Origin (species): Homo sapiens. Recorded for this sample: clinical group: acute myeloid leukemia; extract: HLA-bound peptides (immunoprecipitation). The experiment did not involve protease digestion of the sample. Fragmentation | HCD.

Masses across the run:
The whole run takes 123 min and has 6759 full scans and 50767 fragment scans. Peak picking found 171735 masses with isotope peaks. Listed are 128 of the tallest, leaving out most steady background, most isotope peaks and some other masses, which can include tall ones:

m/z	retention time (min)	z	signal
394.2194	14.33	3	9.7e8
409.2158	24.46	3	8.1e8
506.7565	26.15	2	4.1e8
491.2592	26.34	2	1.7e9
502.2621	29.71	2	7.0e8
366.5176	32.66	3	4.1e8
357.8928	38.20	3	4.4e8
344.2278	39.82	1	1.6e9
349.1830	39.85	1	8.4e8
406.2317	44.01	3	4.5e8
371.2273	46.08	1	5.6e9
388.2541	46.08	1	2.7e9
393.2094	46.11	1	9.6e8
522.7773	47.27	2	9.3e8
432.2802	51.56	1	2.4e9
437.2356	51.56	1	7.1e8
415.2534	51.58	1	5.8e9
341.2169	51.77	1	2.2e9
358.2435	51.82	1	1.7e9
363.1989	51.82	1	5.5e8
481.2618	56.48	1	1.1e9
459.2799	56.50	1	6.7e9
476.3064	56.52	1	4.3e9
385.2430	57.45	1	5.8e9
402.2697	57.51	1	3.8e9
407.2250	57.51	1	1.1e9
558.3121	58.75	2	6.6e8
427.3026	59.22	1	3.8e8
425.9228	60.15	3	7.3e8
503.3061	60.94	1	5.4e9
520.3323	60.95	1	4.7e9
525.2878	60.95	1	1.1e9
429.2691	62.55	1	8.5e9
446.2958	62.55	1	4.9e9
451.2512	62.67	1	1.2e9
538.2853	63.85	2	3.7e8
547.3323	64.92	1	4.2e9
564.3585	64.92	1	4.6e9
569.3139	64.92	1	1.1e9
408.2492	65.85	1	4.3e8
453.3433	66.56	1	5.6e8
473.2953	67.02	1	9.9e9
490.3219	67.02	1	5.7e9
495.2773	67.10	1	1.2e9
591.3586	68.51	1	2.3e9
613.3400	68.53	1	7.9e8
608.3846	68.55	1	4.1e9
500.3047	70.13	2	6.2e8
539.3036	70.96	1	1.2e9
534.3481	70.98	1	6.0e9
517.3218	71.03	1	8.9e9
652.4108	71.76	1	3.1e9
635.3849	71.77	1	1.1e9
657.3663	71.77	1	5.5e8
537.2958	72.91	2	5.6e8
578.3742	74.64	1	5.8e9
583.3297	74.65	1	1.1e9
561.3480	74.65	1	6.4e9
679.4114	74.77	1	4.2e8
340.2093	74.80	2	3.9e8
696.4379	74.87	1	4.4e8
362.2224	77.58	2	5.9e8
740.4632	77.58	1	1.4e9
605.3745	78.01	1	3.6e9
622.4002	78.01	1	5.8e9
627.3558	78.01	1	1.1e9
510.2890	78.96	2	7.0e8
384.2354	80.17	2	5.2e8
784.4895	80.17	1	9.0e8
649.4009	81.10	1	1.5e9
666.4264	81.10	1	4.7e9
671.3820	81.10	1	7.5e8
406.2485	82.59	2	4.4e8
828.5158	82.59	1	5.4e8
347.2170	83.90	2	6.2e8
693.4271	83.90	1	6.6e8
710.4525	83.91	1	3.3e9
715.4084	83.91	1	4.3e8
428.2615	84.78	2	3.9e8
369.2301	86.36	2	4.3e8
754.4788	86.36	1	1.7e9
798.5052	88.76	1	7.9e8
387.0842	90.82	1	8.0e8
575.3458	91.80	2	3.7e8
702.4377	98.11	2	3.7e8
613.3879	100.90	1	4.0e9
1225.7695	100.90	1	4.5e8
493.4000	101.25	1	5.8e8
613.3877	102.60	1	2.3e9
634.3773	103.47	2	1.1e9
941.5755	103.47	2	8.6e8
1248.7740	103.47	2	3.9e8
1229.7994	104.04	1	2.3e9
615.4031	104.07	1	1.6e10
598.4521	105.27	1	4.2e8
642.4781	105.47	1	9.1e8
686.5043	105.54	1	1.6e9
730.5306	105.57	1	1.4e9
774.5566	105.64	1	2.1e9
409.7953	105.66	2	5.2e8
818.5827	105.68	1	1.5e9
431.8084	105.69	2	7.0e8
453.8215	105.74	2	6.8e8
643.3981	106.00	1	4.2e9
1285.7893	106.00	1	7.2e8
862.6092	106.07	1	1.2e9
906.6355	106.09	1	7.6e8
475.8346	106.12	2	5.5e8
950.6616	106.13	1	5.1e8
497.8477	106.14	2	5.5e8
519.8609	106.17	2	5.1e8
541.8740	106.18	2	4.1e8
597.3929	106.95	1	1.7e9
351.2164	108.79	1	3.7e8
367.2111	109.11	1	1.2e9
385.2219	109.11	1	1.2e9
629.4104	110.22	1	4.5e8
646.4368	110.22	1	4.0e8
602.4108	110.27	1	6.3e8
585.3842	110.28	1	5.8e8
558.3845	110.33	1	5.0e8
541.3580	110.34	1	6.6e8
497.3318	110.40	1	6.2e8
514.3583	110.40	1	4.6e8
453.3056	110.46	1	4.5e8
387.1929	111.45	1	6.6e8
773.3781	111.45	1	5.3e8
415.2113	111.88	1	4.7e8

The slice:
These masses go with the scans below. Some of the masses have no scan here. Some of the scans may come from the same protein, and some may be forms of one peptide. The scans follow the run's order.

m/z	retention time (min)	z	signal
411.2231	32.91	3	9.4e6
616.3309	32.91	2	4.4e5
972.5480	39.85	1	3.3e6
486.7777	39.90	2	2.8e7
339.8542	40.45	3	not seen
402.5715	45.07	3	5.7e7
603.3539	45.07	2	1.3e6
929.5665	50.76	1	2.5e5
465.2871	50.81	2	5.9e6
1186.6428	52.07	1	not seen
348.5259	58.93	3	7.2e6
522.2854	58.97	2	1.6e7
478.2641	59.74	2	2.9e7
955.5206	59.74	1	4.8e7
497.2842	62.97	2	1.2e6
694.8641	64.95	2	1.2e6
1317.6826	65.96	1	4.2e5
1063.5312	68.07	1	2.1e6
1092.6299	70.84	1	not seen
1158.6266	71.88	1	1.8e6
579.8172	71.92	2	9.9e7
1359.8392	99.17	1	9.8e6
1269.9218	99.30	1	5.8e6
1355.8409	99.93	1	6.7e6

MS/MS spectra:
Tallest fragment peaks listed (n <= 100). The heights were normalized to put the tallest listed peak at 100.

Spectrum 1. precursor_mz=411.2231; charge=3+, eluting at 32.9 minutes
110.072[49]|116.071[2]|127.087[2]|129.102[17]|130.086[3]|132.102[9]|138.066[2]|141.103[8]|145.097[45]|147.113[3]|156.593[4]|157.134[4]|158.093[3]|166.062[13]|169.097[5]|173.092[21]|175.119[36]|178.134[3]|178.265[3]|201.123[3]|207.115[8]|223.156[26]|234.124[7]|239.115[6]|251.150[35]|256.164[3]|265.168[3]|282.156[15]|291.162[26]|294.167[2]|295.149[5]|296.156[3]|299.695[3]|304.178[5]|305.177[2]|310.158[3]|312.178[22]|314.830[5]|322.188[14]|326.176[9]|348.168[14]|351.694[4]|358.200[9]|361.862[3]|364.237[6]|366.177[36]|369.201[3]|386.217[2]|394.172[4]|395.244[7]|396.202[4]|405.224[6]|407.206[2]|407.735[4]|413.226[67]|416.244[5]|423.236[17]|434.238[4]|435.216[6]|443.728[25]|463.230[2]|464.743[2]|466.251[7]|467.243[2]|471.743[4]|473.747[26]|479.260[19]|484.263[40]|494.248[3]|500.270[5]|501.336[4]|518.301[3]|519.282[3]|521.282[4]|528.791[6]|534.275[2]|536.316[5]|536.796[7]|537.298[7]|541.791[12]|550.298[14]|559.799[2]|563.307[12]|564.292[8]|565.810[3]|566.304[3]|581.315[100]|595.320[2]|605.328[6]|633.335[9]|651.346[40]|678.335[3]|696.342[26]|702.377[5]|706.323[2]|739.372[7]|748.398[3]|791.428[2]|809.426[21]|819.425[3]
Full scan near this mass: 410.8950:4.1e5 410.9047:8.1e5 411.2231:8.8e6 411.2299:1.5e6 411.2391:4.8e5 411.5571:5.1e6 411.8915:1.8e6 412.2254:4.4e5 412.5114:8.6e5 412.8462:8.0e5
What it could be:
  TAIHIDPATHR (prob. 99%)
From: Fatty acid synthase (FASN, P49327)
Peak assignments:
581.315 → y5+
413.226 → y3+
110.072 → Imm-H
145.097 → a2+
651.346 → b6+
484.263 → y4+
366.177 → int HID
175.119 → y1+
251.150 → int IH
291.162 → y5++
223.156 → int IH-CO
473.747 → y8++
696.342 → y6+
312.178 → y2+
173.092 → b2+
809.426 → y7+
479.260 → int IHID
423.236 → b4+
282.156 → y5-H2O++
322.188 → int AIH
563.307 → y5-H2O+
326.176 → b6++
633.335 → b6-H2O+
564.292 → y5-NH3+
207.115 → y3++
141.103 → int PA-CO
234.124 → y4-NH3++
466.251 → y4-H2O+
364.237 → int IHI
239.115 → int TH
169.097 → int PA
536.316 → b5+
295.149 → y2-NH3+
396.202 → y3-NH3+
156.593 → y2++
521.282 → y9-H2O++
678.335 → y6-H2O+
565.810 → y10++
158.093 → y1-NH3+
748.398 → b7+
407.206 → int PATH
294.167 → y2-H2O+
464.743 → y8-H2O++
463.230 → int HIDP

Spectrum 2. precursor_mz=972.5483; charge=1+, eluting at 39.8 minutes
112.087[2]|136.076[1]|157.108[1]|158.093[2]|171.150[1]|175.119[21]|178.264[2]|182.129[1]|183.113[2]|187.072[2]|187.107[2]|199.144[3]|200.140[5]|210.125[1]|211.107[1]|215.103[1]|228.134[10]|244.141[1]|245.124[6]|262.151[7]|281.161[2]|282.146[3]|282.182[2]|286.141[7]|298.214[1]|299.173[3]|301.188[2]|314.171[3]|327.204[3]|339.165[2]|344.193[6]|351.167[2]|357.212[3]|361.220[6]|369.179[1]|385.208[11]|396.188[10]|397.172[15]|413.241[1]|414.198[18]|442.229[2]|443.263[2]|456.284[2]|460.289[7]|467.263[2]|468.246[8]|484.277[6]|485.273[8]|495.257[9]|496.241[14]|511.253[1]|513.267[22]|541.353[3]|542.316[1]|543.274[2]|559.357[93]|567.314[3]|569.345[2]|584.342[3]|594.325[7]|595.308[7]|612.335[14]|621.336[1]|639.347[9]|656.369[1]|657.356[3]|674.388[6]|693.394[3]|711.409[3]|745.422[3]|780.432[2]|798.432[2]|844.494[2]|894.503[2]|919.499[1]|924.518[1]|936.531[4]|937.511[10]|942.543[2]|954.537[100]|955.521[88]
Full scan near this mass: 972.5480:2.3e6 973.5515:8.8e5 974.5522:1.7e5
What it could be:
  QVADVVVSR (prob. 99%)
From: Fatty acid synthase (FASN, P49327)
Peak assignments:
954.537 → p-H2O+
559.357 → y5+
955.521 → p-NH3+
513.267 → b5+
175.119 → y1+
414.198 → b4+
397.172 → b4-NH3+
496.241 → b5-NH3+
612.335 → b6+
385.208 → int VADV
396.188 → b4-H2O+
228.134 → b2+
495.257 → b5-H2O+
485.273 → a5+
460.289 → y4+
286.141 → int VAD
262.151 → y2+
594.325 → b6-H2O+
595.308 → b6-NH3+
674.388 → y6+
361.220 → y3+
200.140 → a2+
199.144 → int VV
693.394 → b7-H2O+
299.173 → b3+
657.356 → y6-NH3+
711.409 → b7+
584.342 → a6+
314.171 → int DVV
745.422 → y7+
443.263 → y4-NH3+
844.494 → y8+
187.107 → int VS
780.432 → b8-H2O+
798.432 → b8+
112.087 → Imm-R-NH3
187.072 → int AD
298.214 → int VVV
171.150 → int VV-CO
656.369 → y6-H2O+
413.241 → int DVVV
215.103 → int DV
244.141 → y2-H2O+
157.108 → y1-H2O+

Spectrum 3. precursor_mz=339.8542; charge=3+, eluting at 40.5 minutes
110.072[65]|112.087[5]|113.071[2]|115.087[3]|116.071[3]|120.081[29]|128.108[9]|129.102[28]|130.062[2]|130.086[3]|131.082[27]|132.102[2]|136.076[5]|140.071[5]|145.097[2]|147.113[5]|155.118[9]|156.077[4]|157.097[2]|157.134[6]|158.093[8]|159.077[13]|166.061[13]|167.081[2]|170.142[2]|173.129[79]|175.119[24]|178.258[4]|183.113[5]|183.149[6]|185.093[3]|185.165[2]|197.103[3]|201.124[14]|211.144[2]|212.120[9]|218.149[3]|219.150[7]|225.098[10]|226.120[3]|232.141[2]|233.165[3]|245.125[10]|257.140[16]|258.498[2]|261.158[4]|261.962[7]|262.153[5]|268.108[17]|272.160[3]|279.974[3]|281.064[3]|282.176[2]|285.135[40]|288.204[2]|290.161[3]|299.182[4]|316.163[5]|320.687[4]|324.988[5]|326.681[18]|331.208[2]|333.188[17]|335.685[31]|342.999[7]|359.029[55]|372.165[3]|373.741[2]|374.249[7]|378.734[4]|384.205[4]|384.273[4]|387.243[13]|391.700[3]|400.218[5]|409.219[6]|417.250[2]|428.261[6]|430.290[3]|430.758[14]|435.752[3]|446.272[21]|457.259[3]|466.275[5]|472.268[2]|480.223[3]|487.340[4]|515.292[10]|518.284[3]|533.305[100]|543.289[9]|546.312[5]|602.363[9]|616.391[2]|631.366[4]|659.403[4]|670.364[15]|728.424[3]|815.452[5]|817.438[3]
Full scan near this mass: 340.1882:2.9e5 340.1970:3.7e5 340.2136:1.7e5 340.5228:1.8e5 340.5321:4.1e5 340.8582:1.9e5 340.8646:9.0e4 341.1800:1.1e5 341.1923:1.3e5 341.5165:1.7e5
What it could be:
  TVFHSLASR (prob. 99%)
From: Fatty acid synthase (FASN, P49327)
Peak assignments:
533.305 → y5+
173.129 → a2+
110.072 → Imm-H
285.135 → int FH
335.685 → y6++
120.081 → Imm-F
131.082 → int AS-CO
175.119 → y1+
446.272 → y4+
326.681 → y6-H2O++
333.188 → y3+
257.140 → int FH-CO
670.364 → y6+
201.124 → b2+
159.077 → int AS
515.292 → y5-H2O+
225.098 → int HS
245.125 → y2-NH3+
158.093 → y1-NH3+
428.261 → y4-H2O+
409.219 → y7++
112.087 → Imm-R-NH3
183.113 → b2-H2O+
316.163 → y3-NH3+
400.218 → y7-H2O++
262.153 → y2+
384.205 → int VFH
372.165 → int FHS
197.103 → int HS-CO
272.160 → int SLA
817.438 → y7+

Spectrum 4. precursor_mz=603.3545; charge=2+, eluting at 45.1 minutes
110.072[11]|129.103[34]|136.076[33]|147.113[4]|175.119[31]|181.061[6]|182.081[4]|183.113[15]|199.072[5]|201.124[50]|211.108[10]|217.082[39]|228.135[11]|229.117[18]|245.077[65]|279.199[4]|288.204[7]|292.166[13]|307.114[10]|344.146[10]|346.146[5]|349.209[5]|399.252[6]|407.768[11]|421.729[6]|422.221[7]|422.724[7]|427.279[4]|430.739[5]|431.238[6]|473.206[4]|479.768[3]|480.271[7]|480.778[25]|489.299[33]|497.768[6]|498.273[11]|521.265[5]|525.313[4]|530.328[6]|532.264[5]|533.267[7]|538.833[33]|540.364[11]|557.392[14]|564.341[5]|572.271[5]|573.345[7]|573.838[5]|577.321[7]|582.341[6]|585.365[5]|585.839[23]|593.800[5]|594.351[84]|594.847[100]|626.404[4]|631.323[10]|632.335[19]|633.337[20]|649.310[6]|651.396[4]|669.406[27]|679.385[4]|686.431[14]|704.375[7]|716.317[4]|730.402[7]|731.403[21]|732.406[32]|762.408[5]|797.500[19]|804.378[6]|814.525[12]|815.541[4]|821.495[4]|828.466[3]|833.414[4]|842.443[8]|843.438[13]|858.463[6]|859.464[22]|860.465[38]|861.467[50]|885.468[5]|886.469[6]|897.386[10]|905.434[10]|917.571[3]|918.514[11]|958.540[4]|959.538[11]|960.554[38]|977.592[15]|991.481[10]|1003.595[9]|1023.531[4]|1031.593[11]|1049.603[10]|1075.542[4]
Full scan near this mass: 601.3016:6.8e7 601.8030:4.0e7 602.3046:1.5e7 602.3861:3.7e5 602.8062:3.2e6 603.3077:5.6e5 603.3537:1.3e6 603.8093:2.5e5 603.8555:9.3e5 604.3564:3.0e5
What it could be:
  EVYKELRLR (prob. 99%)
From: Fatty acid synthase (FASN, P49327)
Peak assignments:
594.847 → p-NH3++
594.351 → p-H2O++
201.124 → a2+
960.554 → y7-NH3+
136.076 → Imm-Y
489.299 → y7++
538.833 → y8++
175.119 → y1+
669.406 → y5-NH3+
797.500 → y6-NH3+
229.117 → b2+
977.592 → y7+
557.392 → y4+
686.431 → y5+
292.166 → int YK
814.525 → y6+
918.514 → b7+
1031.593 → b8+
540.364 → y4-NH3+
407.768 → y6++
211.108 → b2-H2O+
1003.595 → a8+
288.204 → y2+
530.328 → y8-NH3++
399.252 → y6-NH3++
762.408 → b6+
427.279 → y3-NH3+
279.199 → y4++

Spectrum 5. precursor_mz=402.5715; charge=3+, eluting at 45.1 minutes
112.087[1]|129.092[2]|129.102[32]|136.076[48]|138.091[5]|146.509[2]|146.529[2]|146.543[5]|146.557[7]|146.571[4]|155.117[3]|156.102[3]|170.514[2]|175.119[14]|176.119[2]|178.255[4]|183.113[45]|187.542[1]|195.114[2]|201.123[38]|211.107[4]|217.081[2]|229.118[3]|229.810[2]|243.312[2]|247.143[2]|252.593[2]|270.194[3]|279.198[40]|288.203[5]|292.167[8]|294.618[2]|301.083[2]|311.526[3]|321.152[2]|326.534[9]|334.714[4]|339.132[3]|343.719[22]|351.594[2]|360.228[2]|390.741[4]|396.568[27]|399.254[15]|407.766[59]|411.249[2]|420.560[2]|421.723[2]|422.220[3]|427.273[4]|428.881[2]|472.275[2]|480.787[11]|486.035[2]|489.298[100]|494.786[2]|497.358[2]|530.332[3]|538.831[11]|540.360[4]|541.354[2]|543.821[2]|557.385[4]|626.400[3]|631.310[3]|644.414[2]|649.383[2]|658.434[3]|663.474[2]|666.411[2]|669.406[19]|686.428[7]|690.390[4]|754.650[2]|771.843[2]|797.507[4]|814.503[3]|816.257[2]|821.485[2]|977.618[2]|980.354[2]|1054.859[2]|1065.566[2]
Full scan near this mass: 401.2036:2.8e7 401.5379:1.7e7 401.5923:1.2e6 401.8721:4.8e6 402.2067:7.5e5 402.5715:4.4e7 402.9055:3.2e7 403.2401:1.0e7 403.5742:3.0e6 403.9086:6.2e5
The same neutral mass as scan 4, at another charge and at about the same time. Recurring here: that scan's y1+, y2+, y4+, y4++, y5+, y6++, y7++ and y8++.
What it could be:
  EVYKELRLR (prob. 99%)
From: Fatty acid synthase (FASN, P49327)
Peak assignments:
489.298 → y7++
407.766 → y6++
136.076 → Imm-Y
279.198 → y4++
201.123 → a2+
396.568 → p-H2O+++
343.719 → y5++
669.406 → y5-NH3+
399.254 → y6-NH3++
175.119 → y1+
480.787 → y7-NH3++
538.831 → y8++
326.534 → y7+++
292.167 → int YK
686.428 → y5+
288.203 → y2+
334.714 → y5-H2O++
427.273 → y3-NH3+
211.107 → b2-H2O+
540.360 → y4-NH3+
797.507 → y6-NH3+
557.385 → y4+
631.310 → b5-H2O+
229.118 → b2+
270.194 → y2-H2O+
112.087 → Imm-R-NH3

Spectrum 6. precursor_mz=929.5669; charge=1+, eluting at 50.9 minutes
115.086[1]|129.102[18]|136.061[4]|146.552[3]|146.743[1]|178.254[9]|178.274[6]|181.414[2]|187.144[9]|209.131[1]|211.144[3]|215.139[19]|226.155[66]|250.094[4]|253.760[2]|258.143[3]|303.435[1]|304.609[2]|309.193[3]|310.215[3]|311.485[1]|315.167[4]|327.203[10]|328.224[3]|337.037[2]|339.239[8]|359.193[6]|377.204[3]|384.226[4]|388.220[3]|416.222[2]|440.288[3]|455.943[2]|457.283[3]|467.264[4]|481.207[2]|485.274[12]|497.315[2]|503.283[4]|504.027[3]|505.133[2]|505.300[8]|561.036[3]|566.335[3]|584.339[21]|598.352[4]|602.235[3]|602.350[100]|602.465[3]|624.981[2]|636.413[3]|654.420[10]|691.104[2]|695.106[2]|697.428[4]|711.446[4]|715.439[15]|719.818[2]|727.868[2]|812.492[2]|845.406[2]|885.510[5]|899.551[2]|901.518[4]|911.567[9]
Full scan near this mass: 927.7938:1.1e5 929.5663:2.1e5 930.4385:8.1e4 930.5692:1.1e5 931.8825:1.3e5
What it could be:
  TILPKTGTV (prob. 99%)
From: Fatty acid synthase (FASN, P49327)
Peak assignments:
602.350 → y6+
226.155 → int PK
584.339 → y6-H2O+
215.139 → b2+
715.439 → y7+
485.274 → int PKTGT
327.203 → int PKT
654.420 → b6+
187.144 → a2+
911.567 → p-H2O+
339.239 → int LPK
505.300 → y5+
359.193 → y4-H2O+
711.446 → b7+
384.226 → int PKTG
697.428 → y7-H2O+
377.204 → y4+
440.288 → int LPKT
328.224 → b3+
309.193 → int PKT-H2O
258.143 → y3-H2O+
211.144 → int LP
636.413 → b6-H2O+
388.220 → int KTGT
812.492 → b8+

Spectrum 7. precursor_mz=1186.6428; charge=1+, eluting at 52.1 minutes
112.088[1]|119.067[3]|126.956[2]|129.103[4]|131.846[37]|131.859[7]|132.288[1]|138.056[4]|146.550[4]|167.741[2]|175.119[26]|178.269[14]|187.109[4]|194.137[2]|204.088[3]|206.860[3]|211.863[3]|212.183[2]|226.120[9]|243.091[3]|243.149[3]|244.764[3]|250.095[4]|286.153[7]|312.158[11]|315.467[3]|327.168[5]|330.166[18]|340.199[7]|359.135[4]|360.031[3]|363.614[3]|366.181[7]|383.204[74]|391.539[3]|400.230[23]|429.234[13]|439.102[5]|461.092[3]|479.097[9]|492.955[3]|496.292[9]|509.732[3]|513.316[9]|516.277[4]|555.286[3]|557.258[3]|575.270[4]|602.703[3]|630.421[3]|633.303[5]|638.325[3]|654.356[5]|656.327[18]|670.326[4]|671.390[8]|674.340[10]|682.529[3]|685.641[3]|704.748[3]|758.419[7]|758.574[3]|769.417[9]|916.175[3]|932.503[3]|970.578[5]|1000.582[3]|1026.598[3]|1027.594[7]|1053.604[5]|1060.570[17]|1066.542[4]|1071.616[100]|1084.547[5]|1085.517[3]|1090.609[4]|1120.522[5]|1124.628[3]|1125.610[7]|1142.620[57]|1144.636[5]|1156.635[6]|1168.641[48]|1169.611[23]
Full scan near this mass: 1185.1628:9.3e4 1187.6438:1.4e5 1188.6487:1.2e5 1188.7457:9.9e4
What it could be:
  DTIVSGTLPQR (prob. 99%)
From: Fatty acid synthase (FASN, P49327)
Peak assignments:
1071.616 → y10+
1168.641 → p-H2O+
175.119 → y1+
1169.611 → p-NH3+
400.230 → y3+
330.166 → b3+
656.327 → b7-H2O+
429.234 → b4+
674.340 → b7+
226.120 → int PQ
513.316 → y4+
769.417 → b8-H2O+
671.390 → y6+
758.419 → y7+
970.578 → y9+
654.356 → y6-NH3+
1053.604 → y10-H2O+
187.109 → int VS
555.286 → b6-H2O+
112.088 → Imm-R-NH3

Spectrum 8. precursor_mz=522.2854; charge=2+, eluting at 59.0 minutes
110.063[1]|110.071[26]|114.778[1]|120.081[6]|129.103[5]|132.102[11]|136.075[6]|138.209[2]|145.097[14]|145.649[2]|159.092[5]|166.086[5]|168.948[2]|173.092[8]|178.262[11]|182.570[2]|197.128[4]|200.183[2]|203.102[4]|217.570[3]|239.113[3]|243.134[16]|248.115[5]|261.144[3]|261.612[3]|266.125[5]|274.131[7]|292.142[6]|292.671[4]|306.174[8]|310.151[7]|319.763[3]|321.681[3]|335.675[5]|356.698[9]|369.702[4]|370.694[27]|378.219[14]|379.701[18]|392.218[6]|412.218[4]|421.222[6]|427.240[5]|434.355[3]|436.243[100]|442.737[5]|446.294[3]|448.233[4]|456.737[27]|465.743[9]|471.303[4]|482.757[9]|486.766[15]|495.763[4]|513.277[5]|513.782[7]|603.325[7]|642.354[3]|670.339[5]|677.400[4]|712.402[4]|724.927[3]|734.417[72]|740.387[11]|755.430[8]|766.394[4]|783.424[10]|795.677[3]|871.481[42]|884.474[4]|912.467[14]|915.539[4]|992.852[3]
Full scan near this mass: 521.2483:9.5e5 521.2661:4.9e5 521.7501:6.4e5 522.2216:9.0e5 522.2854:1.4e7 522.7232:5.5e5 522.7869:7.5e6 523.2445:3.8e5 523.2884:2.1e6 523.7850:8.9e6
What it could be:
  ATHGRFLEI (prob. 99%)
From: Fatty acid synthase (FASN, P49327)
Peak assignments:
436.243 → y7++
734.417 → y6+
871.481 → y7+
456.737 → b8++
110.071 → Imm-H
243.134 → y2-H2O+
486.766 → y8++
912.467 → b8+
145.097 → a2+
132.102 → y1+
783.424 → b7+
173.092 → b2+
755.430 → a7+
310.151 → b3+
120.081 → Imm-F
292.142 → b3-H2O+
392.218 → b7++
427.240 → y7-H2O++
670.339 → b6+
335.675 → b6++
513.277 → p-H2O++
884.474 → a8+
766.394 → b7-NH3+
677.400 → y5+
239.113 → int TH
261.144 → y2+

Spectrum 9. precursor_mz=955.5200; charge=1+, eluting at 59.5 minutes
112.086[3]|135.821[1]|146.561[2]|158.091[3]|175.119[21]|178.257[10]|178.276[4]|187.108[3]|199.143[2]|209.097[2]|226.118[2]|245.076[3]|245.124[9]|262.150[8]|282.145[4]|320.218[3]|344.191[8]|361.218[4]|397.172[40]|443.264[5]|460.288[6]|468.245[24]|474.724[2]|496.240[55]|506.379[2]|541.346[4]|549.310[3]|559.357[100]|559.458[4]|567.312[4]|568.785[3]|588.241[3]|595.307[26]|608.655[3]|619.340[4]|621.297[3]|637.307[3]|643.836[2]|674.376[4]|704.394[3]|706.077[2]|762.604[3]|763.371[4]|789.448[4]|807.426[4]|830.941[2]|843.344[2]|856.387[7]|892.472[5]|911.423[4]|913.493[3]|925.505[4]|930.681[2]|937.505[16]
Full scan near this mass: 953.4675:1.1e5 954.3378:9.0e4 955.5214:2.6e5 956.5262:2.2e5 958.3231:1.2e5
Compared with scan 2, this peptide measures about 17.03 Da lighter. The peaks in common include scan 2's y1+, y2+, y3+, y4+, y5+ and y6+. Moved by the same mass: scan 2's b3+ to 282.145, b4+ to 397.172, b5+ to 496.240, b6+ to 595.307.
What it could be:
  (-17.03)-QVADVVVSR (prob. 99%)
From: Fatty acid synthase (FASN, P49327)
Peak assignments:
559.357 → y5+
496.240 → b5+
397.172 → b4+
595.307 → b6+
468.245 → a5+
175.119 → y1+
937.505 → p-H2O+
262.150 → y2+
460.288 → y4+
443.264 → y4-NH3+
674.376 → y6+
567.312 → a6+
541.346 → y5-H2O+
361.218 → y3+
282.145 → b3+
112.086 → Imm-R-NH3
187.108 → int VS
199.143 → int VV

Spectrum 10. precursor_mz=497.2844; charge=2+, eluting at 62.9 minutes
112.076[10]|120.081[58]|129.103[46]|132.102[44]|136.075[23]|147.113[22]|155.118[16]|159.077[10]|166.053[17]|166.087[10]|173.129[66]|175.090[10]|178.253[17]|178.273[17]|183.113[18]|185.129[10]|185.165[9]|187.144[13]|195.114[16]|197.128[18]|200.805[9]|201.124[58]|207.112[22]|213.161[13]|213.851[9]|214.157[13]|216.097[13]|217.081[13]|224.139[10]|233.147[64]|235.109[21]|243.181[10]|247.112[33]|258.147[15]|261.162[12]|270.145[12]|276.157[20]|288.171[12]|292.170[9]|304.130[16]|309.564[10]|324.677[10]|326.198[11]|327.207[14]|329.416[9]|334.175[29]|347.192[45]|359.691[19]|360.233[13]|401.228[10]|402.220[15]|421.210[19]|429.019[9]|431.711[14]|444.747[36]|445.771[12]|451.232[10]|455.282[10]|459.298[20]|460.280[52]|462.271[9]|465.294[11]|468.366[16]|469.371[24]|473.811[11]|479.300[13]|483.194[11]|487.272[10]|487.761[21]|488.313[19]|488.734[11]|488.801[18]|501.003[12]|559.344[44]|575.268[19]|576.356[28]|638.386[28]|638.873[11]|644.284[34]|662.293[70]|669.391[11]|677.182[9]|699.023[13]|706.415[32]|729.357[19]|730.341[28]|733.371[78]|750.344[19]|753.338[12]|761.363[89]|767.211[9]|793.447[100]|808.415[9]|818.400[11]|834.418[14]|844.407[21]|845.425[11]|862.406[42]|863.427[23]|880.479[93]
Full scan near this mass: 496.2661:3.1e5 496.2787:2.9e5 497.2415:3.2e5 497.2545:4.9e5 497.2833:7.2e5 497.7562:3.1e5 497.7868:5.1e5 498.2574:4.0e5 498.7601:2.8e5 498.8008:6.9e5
What it could be:
  LSSFVLAEK (prob. 99%)
From: Fatty acid synthase (FASN, P49327)
Peak assignments:
793.447 → y7+
880.479 → y8+
173.129 → a2+
201.124 → b2+
120.081 → Imm-F
460.280 → y4+
129.103 → y1-H2O+
347.192 → y3+
559.344 → y5+
706.415 → y6+
334.175 → int SFV
147.113 → y1+
276.157 → y2+
421.210 → int SSFV
183.113 → b2-H2O+
258.147 → y2-H2O+
270.145 → b3-H2O+

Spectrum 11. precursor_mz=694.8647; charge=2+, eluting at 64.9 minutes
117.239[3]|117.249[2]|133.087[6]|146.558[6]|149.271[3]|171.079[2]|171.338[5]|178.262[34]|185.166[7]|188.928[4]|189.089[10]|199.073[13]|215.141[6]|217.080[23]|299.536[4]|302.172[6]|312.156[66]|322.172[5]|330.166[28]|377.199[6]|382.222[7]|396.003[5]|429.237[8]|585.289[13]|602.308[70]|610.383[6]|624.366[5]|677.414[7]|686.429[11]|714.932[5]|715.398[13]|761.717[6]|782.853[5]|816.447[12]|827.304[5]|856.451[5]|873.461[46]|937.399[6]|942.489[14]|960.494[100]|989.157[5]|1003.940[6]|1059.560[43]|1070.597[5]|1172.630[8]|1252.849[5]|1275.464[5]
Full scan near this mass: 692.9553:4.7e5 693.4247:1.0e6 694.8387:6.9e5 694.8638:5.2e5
Compared with scan 7, this peptide measures about 202.08 Da heavier. Shared peaks include that scan's b3+ and b4+. Shifted by that mass: scan 7's y1+ to 377.199 (y3+ here), y3+ to 602.308 (y5+ here), y4+ to 715.398 (y6+ here), y6+ to 873.461 (y8+ here), y7+ to 960.494 (y9+ here).
What it could be:
  DTIVSGTLPQRMA (prob. 99%)
From: Fatty acid synthase (FASN, P49327)
Peak assignments:
960.494 → y9+
602.308 → y5+
312.156 → b3-H2O+
873.461 → y8+
1059.560 → y10+
330.166 → b3+
217.080 → b2+
942.489 → y9-H2O+
585.289 → y5-NH3+
715.398 → y6+
199.073 → b2-H2O+
816.447 → y7+
189.089 → a2+
1172.630 → y11+
429.237 → b4+
382.222 → int PQR
377.199 → y3+
215.141 → int TI
302.172 → a3+
856.451 → y8-NH3+

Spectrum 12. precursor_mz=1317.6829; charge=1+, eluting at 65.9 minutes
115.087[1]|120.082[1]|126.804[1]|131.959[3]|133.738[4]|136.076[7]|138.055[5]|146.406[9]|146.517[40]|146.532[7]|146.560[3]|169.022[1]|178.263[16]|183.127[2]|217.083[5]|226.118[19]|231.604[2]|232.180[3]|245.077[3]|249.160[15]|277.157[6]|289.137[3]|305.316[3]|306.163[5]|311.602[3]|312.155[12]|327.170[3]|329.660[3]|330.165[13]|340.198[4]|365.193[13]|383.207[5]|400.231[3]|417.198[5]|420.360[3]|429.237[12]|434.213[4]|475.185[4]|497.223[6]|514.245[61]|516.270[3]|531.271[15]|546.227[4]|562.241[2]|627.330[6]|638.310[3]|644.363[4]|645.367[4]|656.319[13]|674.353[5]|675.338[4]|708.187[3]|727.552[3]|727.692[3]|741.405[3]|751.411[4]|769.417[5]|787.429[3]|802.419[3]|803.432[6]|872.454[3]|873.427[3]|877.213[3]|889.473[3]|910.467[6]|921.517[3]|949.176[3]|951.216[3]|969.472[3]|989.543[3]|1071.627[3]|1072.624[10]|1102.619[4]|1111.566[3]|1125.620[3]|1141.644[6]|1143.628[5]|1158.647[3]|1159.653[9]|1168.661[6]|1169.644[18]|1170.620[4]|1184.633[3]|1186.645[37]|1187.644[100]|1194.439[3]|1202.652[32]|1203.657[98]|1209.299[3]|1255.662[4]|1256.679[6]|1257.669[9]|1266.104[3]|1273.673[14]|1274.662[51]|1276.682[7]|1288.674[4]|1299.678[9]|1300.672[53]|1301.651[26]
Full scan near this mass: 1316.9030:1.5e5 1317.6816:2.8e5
Against scan 11, the neutral mass is about 71.04 Da lighter. The peaks in common include that scan's b2+, b3+ and b4+. Shifted by that mass: that scan's y3+ to 306.163 (y2+ here), y5+ to 531.271 (y4+ here), y6+ to 644.363 (y5+ here), y8+ to 802.419 (y7+ here), y9+ to 889.473 (y8+ here).
What it could be:
  DTIVSGTLPQRM (prob. 99%)
From: Fatty acid synthase (FASN, P49327)
Peak assignments:
1300.672 → p-NH3+
1202.652 → y11+
531.271 → y4+
330.165 → b3+
656.319 → b7-H2O+
429.237 → b4+
1299.678 → p-H2O+
1168.661 → b11+
769.417 → b8-H2O+
306.163 → y2+
217.083 → b2+
434.213 → y3+
644.363 → y5+
802.419 → y7+
787.429 → b8+
889.473 → y8+
1184.633 → y11-H2O+
516.270 → b5+

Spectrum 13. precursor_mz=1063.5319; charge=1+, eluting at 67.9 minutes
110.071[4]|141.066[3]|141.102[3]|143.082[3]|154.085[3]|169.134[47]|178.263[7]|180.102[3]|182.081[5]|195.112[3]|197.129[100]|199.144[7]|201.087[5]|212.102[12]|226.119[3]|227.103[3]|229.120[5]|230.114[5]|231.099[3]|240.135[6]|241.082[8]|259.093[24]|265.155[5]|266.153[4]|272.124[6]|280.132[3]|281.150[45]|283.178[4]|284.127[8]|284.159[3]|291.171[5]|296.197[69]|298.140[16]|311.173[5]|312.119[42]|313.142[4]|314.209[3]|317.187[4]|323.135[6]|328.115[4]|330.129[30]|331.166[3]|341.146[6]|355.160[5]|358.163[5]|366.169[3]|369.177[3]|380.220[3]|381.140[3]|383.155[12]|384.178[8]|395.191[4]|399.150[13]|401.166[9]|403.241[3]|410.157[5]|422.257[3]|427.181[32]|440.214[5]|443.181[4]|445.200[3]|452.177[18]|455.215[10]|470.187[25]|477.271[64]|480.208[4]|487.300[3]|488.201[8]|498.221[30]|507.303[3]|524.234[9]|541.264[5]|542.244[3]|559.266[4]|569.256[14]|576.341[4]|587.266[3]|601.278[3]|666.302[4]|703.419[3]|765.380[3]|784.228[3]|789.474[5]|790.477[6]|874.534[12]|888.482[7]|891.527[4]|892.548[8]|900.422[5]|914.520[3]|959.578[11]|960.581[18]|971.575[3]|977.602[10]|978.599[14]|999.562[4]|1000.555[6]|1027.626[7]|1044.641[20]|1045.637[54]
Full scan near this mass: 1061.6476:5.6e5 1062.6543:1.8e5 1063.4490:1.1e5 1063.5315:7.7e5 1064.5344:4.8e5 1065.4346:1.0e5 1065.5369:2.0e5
What it could be:
  EEAASVPVVY (prob. 99%)
From: Fatty acid synthase (FASN, P49327)
Peak assignments:
296.197 → int VPV
477.271 → y4+
281.150 → y2+
330.129 → b3+
470.187 → b5-H2O+
259.093 → b2+
569.256 → b6-H2O+
212.102 → int AAS-H2O
401.166 → b4+
488.201 → b5+
272.124 → int EAA
182.081 → y1+
230.114 → int AAS
576.341 → y5+
666.302 → b7-H2O+
284.159 → int SVP
765.380 → b8-H2O+
231.099 → a2+
587.266 → b6+
380.220 → y3+

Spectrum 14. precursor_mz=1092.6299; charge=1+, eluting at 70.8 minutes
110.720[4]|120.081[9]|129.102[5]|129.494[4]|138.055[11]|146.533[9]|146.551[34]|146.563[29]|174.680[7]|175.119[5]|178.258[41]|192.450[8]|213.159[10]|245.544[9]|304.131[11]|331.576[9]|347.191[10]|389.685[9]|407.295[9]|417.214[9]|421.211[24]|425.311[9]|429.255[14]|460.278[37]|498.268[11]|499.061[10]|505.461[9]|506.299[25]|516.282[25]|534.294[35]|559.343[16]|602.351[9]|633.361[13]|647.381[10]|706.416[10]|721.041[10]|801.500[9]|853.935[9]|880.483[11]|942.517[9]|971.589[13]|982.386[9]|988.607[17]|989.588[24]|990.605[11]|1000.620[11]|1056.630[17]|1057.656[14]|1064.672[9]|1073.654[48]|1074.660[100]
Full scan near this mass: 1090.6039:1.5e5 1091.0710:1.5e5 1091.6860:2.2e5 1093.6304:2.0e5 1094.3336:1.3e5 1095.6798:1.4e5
Compared with scan 10, this peptide measures about 99.07 Da heavier. The peaks in common include that scan's y3+, y4+, y5+, y6+ and y8+.
What it could be:
  VLSSFVLAEK (prob. 99%)
From: Fatty acid synthase (FASN, P49327)
Peak assignments:
460.278 → y4+
534.294 → b5+
506.299 → a5+
516.282 → b5-H2O+
421.211 → int SSFV
559.343 → y5+
633.361 → b6+
880.483 → y8+
347.191 → y3+
213.159 → b2+
706.416 → y6+
120.081 → Imm-F
129.102 → y1-H2O+

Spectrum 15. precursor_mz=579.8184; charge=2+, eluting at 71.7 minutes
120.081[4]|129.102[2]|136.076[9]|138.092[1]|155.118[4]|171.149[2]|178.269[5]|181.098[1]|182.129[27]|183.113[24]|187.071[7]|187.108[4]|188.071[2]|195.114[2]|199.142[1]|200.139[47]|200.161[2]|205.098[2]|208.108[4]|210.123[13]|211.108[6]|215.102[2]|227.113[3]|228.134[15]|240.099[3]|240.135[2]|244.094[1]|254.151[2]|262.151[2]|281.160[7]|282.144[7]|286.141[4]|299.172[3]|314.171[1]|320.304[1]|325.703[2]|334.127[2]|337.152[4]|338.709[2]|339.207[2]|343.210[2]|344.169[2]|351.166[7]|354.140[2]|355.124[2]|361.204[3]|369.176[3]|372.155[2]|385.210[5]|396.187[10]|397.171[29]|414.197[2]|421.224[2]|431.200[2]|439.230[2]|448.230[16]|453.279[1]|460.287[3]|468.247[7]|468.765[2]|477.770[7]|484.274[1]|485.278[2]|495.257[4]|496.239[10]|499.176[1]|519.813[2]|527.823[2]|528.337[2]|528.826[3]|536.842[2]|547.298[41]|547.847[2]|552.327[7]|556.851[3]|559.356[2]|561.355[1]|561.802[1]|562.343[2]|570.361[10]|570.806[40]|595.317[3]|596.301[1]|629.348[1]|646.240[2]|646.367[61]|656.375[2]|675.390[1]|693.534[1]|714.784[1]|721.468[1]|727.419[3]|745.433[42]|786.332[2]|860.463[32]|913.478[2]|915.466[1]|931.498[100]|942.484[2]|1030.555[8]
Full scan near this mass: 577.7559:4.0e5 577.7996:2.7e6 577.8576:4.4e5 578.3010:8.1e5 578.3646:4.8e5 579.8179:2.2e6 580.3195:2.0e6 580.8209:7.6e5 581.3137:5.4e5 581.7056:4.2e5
Against scan 2, the neutral mass is about 186.08 Da heavier. The peaks in common include that scan's b2+, b3+ and b4+. Moved by the same mass: that scan's y1+ to 361.204 (y2+ here), y2+ to 448.230 (y3+ here), y3+ to 547.298 (y4+ here), y4+ to 646.367 (y5+ here), y5+ to 745.433 (y6+ here).
What it could be:
  QVADVVVSRW (prob. 99%)
From: Fatty acid synthase (FASN, P49327)
Peak assignments:
931.498 → y8+
646.367 → y5+
200.139 → a2+
745.433 → y6+
547.298 → y4+
570.806 → p-H2O++
860.463 → y7+
397.171 → b4-NH3+
448.230 → y3+
228.134 → b2+
210.123 → b2-H2O+
396.187 → b4-H2O+
496.239 → b5-NH3+
1030.555 → y9+
282.144 → b3-NH3+
477.770 → b9++
187.071 → int AD
281.160 → b3-H2O+
211.108 → b2-NH3+
385.210 → int VADV
286.141 → int VAD
187.108 → int VS
495.257 → b5-H2O+
299.172 → b3+
595.317 → b6-NH3+
361.204 → y2+
727.419 → y6-H2O+
215.102 → int DV
468.765 → b9-H2O++
414.197 → b4+
344.169 → y2-NH3+
343.210 → int VSR
913.478 → y8-H2O+
205.098 → y1+
431.200 → y3-NH3+
314.171 → int DVV
629.348 → y5-NH3+

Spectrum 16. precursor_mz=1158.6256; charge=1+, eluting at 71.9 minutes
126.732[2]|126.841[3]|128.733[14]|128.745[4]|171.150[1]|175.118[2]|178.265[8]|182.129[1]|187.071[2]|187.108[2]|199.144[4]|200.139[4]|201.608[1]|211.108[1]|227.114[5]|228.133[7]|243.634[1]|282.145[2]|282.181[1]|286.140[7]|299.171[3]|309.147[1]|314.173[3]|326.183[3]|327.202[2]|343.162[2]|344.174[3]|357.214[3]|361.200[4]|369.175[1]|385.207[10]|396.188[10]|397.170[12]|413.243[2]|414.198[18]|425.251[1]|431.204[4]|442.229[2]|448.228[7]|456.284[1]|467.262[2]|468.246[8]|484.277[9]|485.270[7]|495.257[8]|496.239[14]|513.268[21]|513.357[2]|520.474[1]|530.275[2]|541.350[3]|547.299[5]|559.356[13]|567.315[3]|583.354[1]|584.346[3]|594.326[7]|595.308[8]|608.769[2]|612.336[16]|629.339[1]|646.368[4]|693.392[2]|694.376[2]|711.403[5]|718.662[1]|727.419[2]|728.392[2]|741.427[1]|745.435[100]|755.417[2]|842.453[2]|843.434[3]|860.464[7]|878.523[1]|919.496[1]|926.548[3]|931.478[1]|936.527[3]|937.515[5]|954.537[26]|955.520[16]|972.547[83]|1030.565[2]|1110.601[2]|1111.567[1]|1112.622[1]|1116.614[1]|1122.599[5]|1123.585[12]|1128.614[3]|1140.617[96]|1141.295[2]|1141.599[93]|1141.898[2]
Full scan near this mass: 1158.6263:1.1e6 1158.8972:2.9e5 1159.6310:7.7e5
The same neutral mass as scan 15, in a different charge state and at about the same time. The peaks in common include that scan's b4+, y2+, y3+, y4+, y5+, y6+, y7+ and y9+.
What it could be:
  QVADVVVSRW (prob. 99%)
From: Fatty acid synthase (FASN, P49327)
Peak assignments:
745.435 → y6+
1140.617 → p-H2O+
1141.599 → p-NH3+
954.537 → b9+
513.268 → b5+
414.198 → b4+
612.336 → b6+
496.239 → b5-NH3+
385.207 → int VADV
495.257 → b5-H2O+
595.308 → b6-NH3+
286.140 → int VAD
860.464 → y7+
448.228 → y3+
485.270 → a5+
228.133 → b2+
594.326 → b6-H2O+
711.403 → b7+
547.299 → y4+
937.515 → b9-NH3+
200.139 → a2+
646.368 → y5+
361.200 → y2+
199.144 → int VV
314.173 → int DVV
936.527 → b9-H2O+
299.171 → b3+
843.434 → y7-NH3+
842.453 → y7-H2O+
693.392 → b7-H2O+
1030.565 → y9+
694.376 → b7-NH3+
187.108 → int VS
187.071 → int AD
727.419 → y6-H2O+
171.150 → int VV-CO
629.339 → y5-NH3+

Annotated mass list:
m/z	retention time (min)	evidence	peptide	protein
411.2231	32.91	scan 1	TAIHIDPATHR	FASN
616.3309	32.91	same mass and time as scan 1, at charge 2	TAIHIDPATHR	FASN
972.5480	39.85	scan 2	QVADVVVSR	FASN
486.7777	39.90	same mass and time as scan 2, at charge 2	QVADVVVSR	FASN
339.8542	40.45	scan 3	TVFHSLASR	FASN
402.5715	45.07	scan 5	EVYKELRLR	FASN
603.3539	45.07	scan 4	EVYKELRLR	FASN
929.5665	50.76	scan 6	TILPKTGTV	FASN
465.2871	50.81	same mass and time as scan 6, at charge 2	TILPKTGTV	FASN
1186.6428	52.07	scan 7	DTIVSGTLPQR	FASN
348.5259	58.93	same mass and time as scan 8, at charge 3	ATHGRFLEI	FASN
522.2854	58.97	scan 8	ATHGRFLEI	FASN
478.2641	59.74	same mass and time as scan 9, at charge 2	(-17.03)-QVADVVVSR	FASN
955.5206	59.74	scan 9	(-17.03)-QVADVVVSR	FASN
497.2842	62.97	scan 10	LSSFVLAEK	FASN
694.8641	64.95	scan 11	DTIVSGTLPQRMA	FASN
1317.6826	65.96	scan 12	DTIVSGTLPQRM	FASN
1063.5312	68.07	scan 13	EEAASVPVVY	FASN
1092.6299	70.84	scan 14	VLSSFVLAEK	FASN
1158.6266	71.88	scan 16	QVADVVVSRW	FASN
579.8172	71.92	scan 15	QVADVVVSRW	FASN
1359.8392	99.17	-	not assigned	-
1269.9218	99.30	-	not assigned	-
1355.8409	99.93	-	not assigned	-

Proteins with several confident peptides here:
- Scans 1, 2, 3, 4, 5, 6, 7, 8, 9, 10, 11, 12, 13, 14, 15 and 16: 13 peptides of Fatty acid synthase (FASN, P49327). These scans cover residues 923-931, 989-997, 1053-1063, 1074-1083, 1643-1652, 1761-1769, 2077-2089, 2105-2114 and 2255-2263 of its 2511 residues.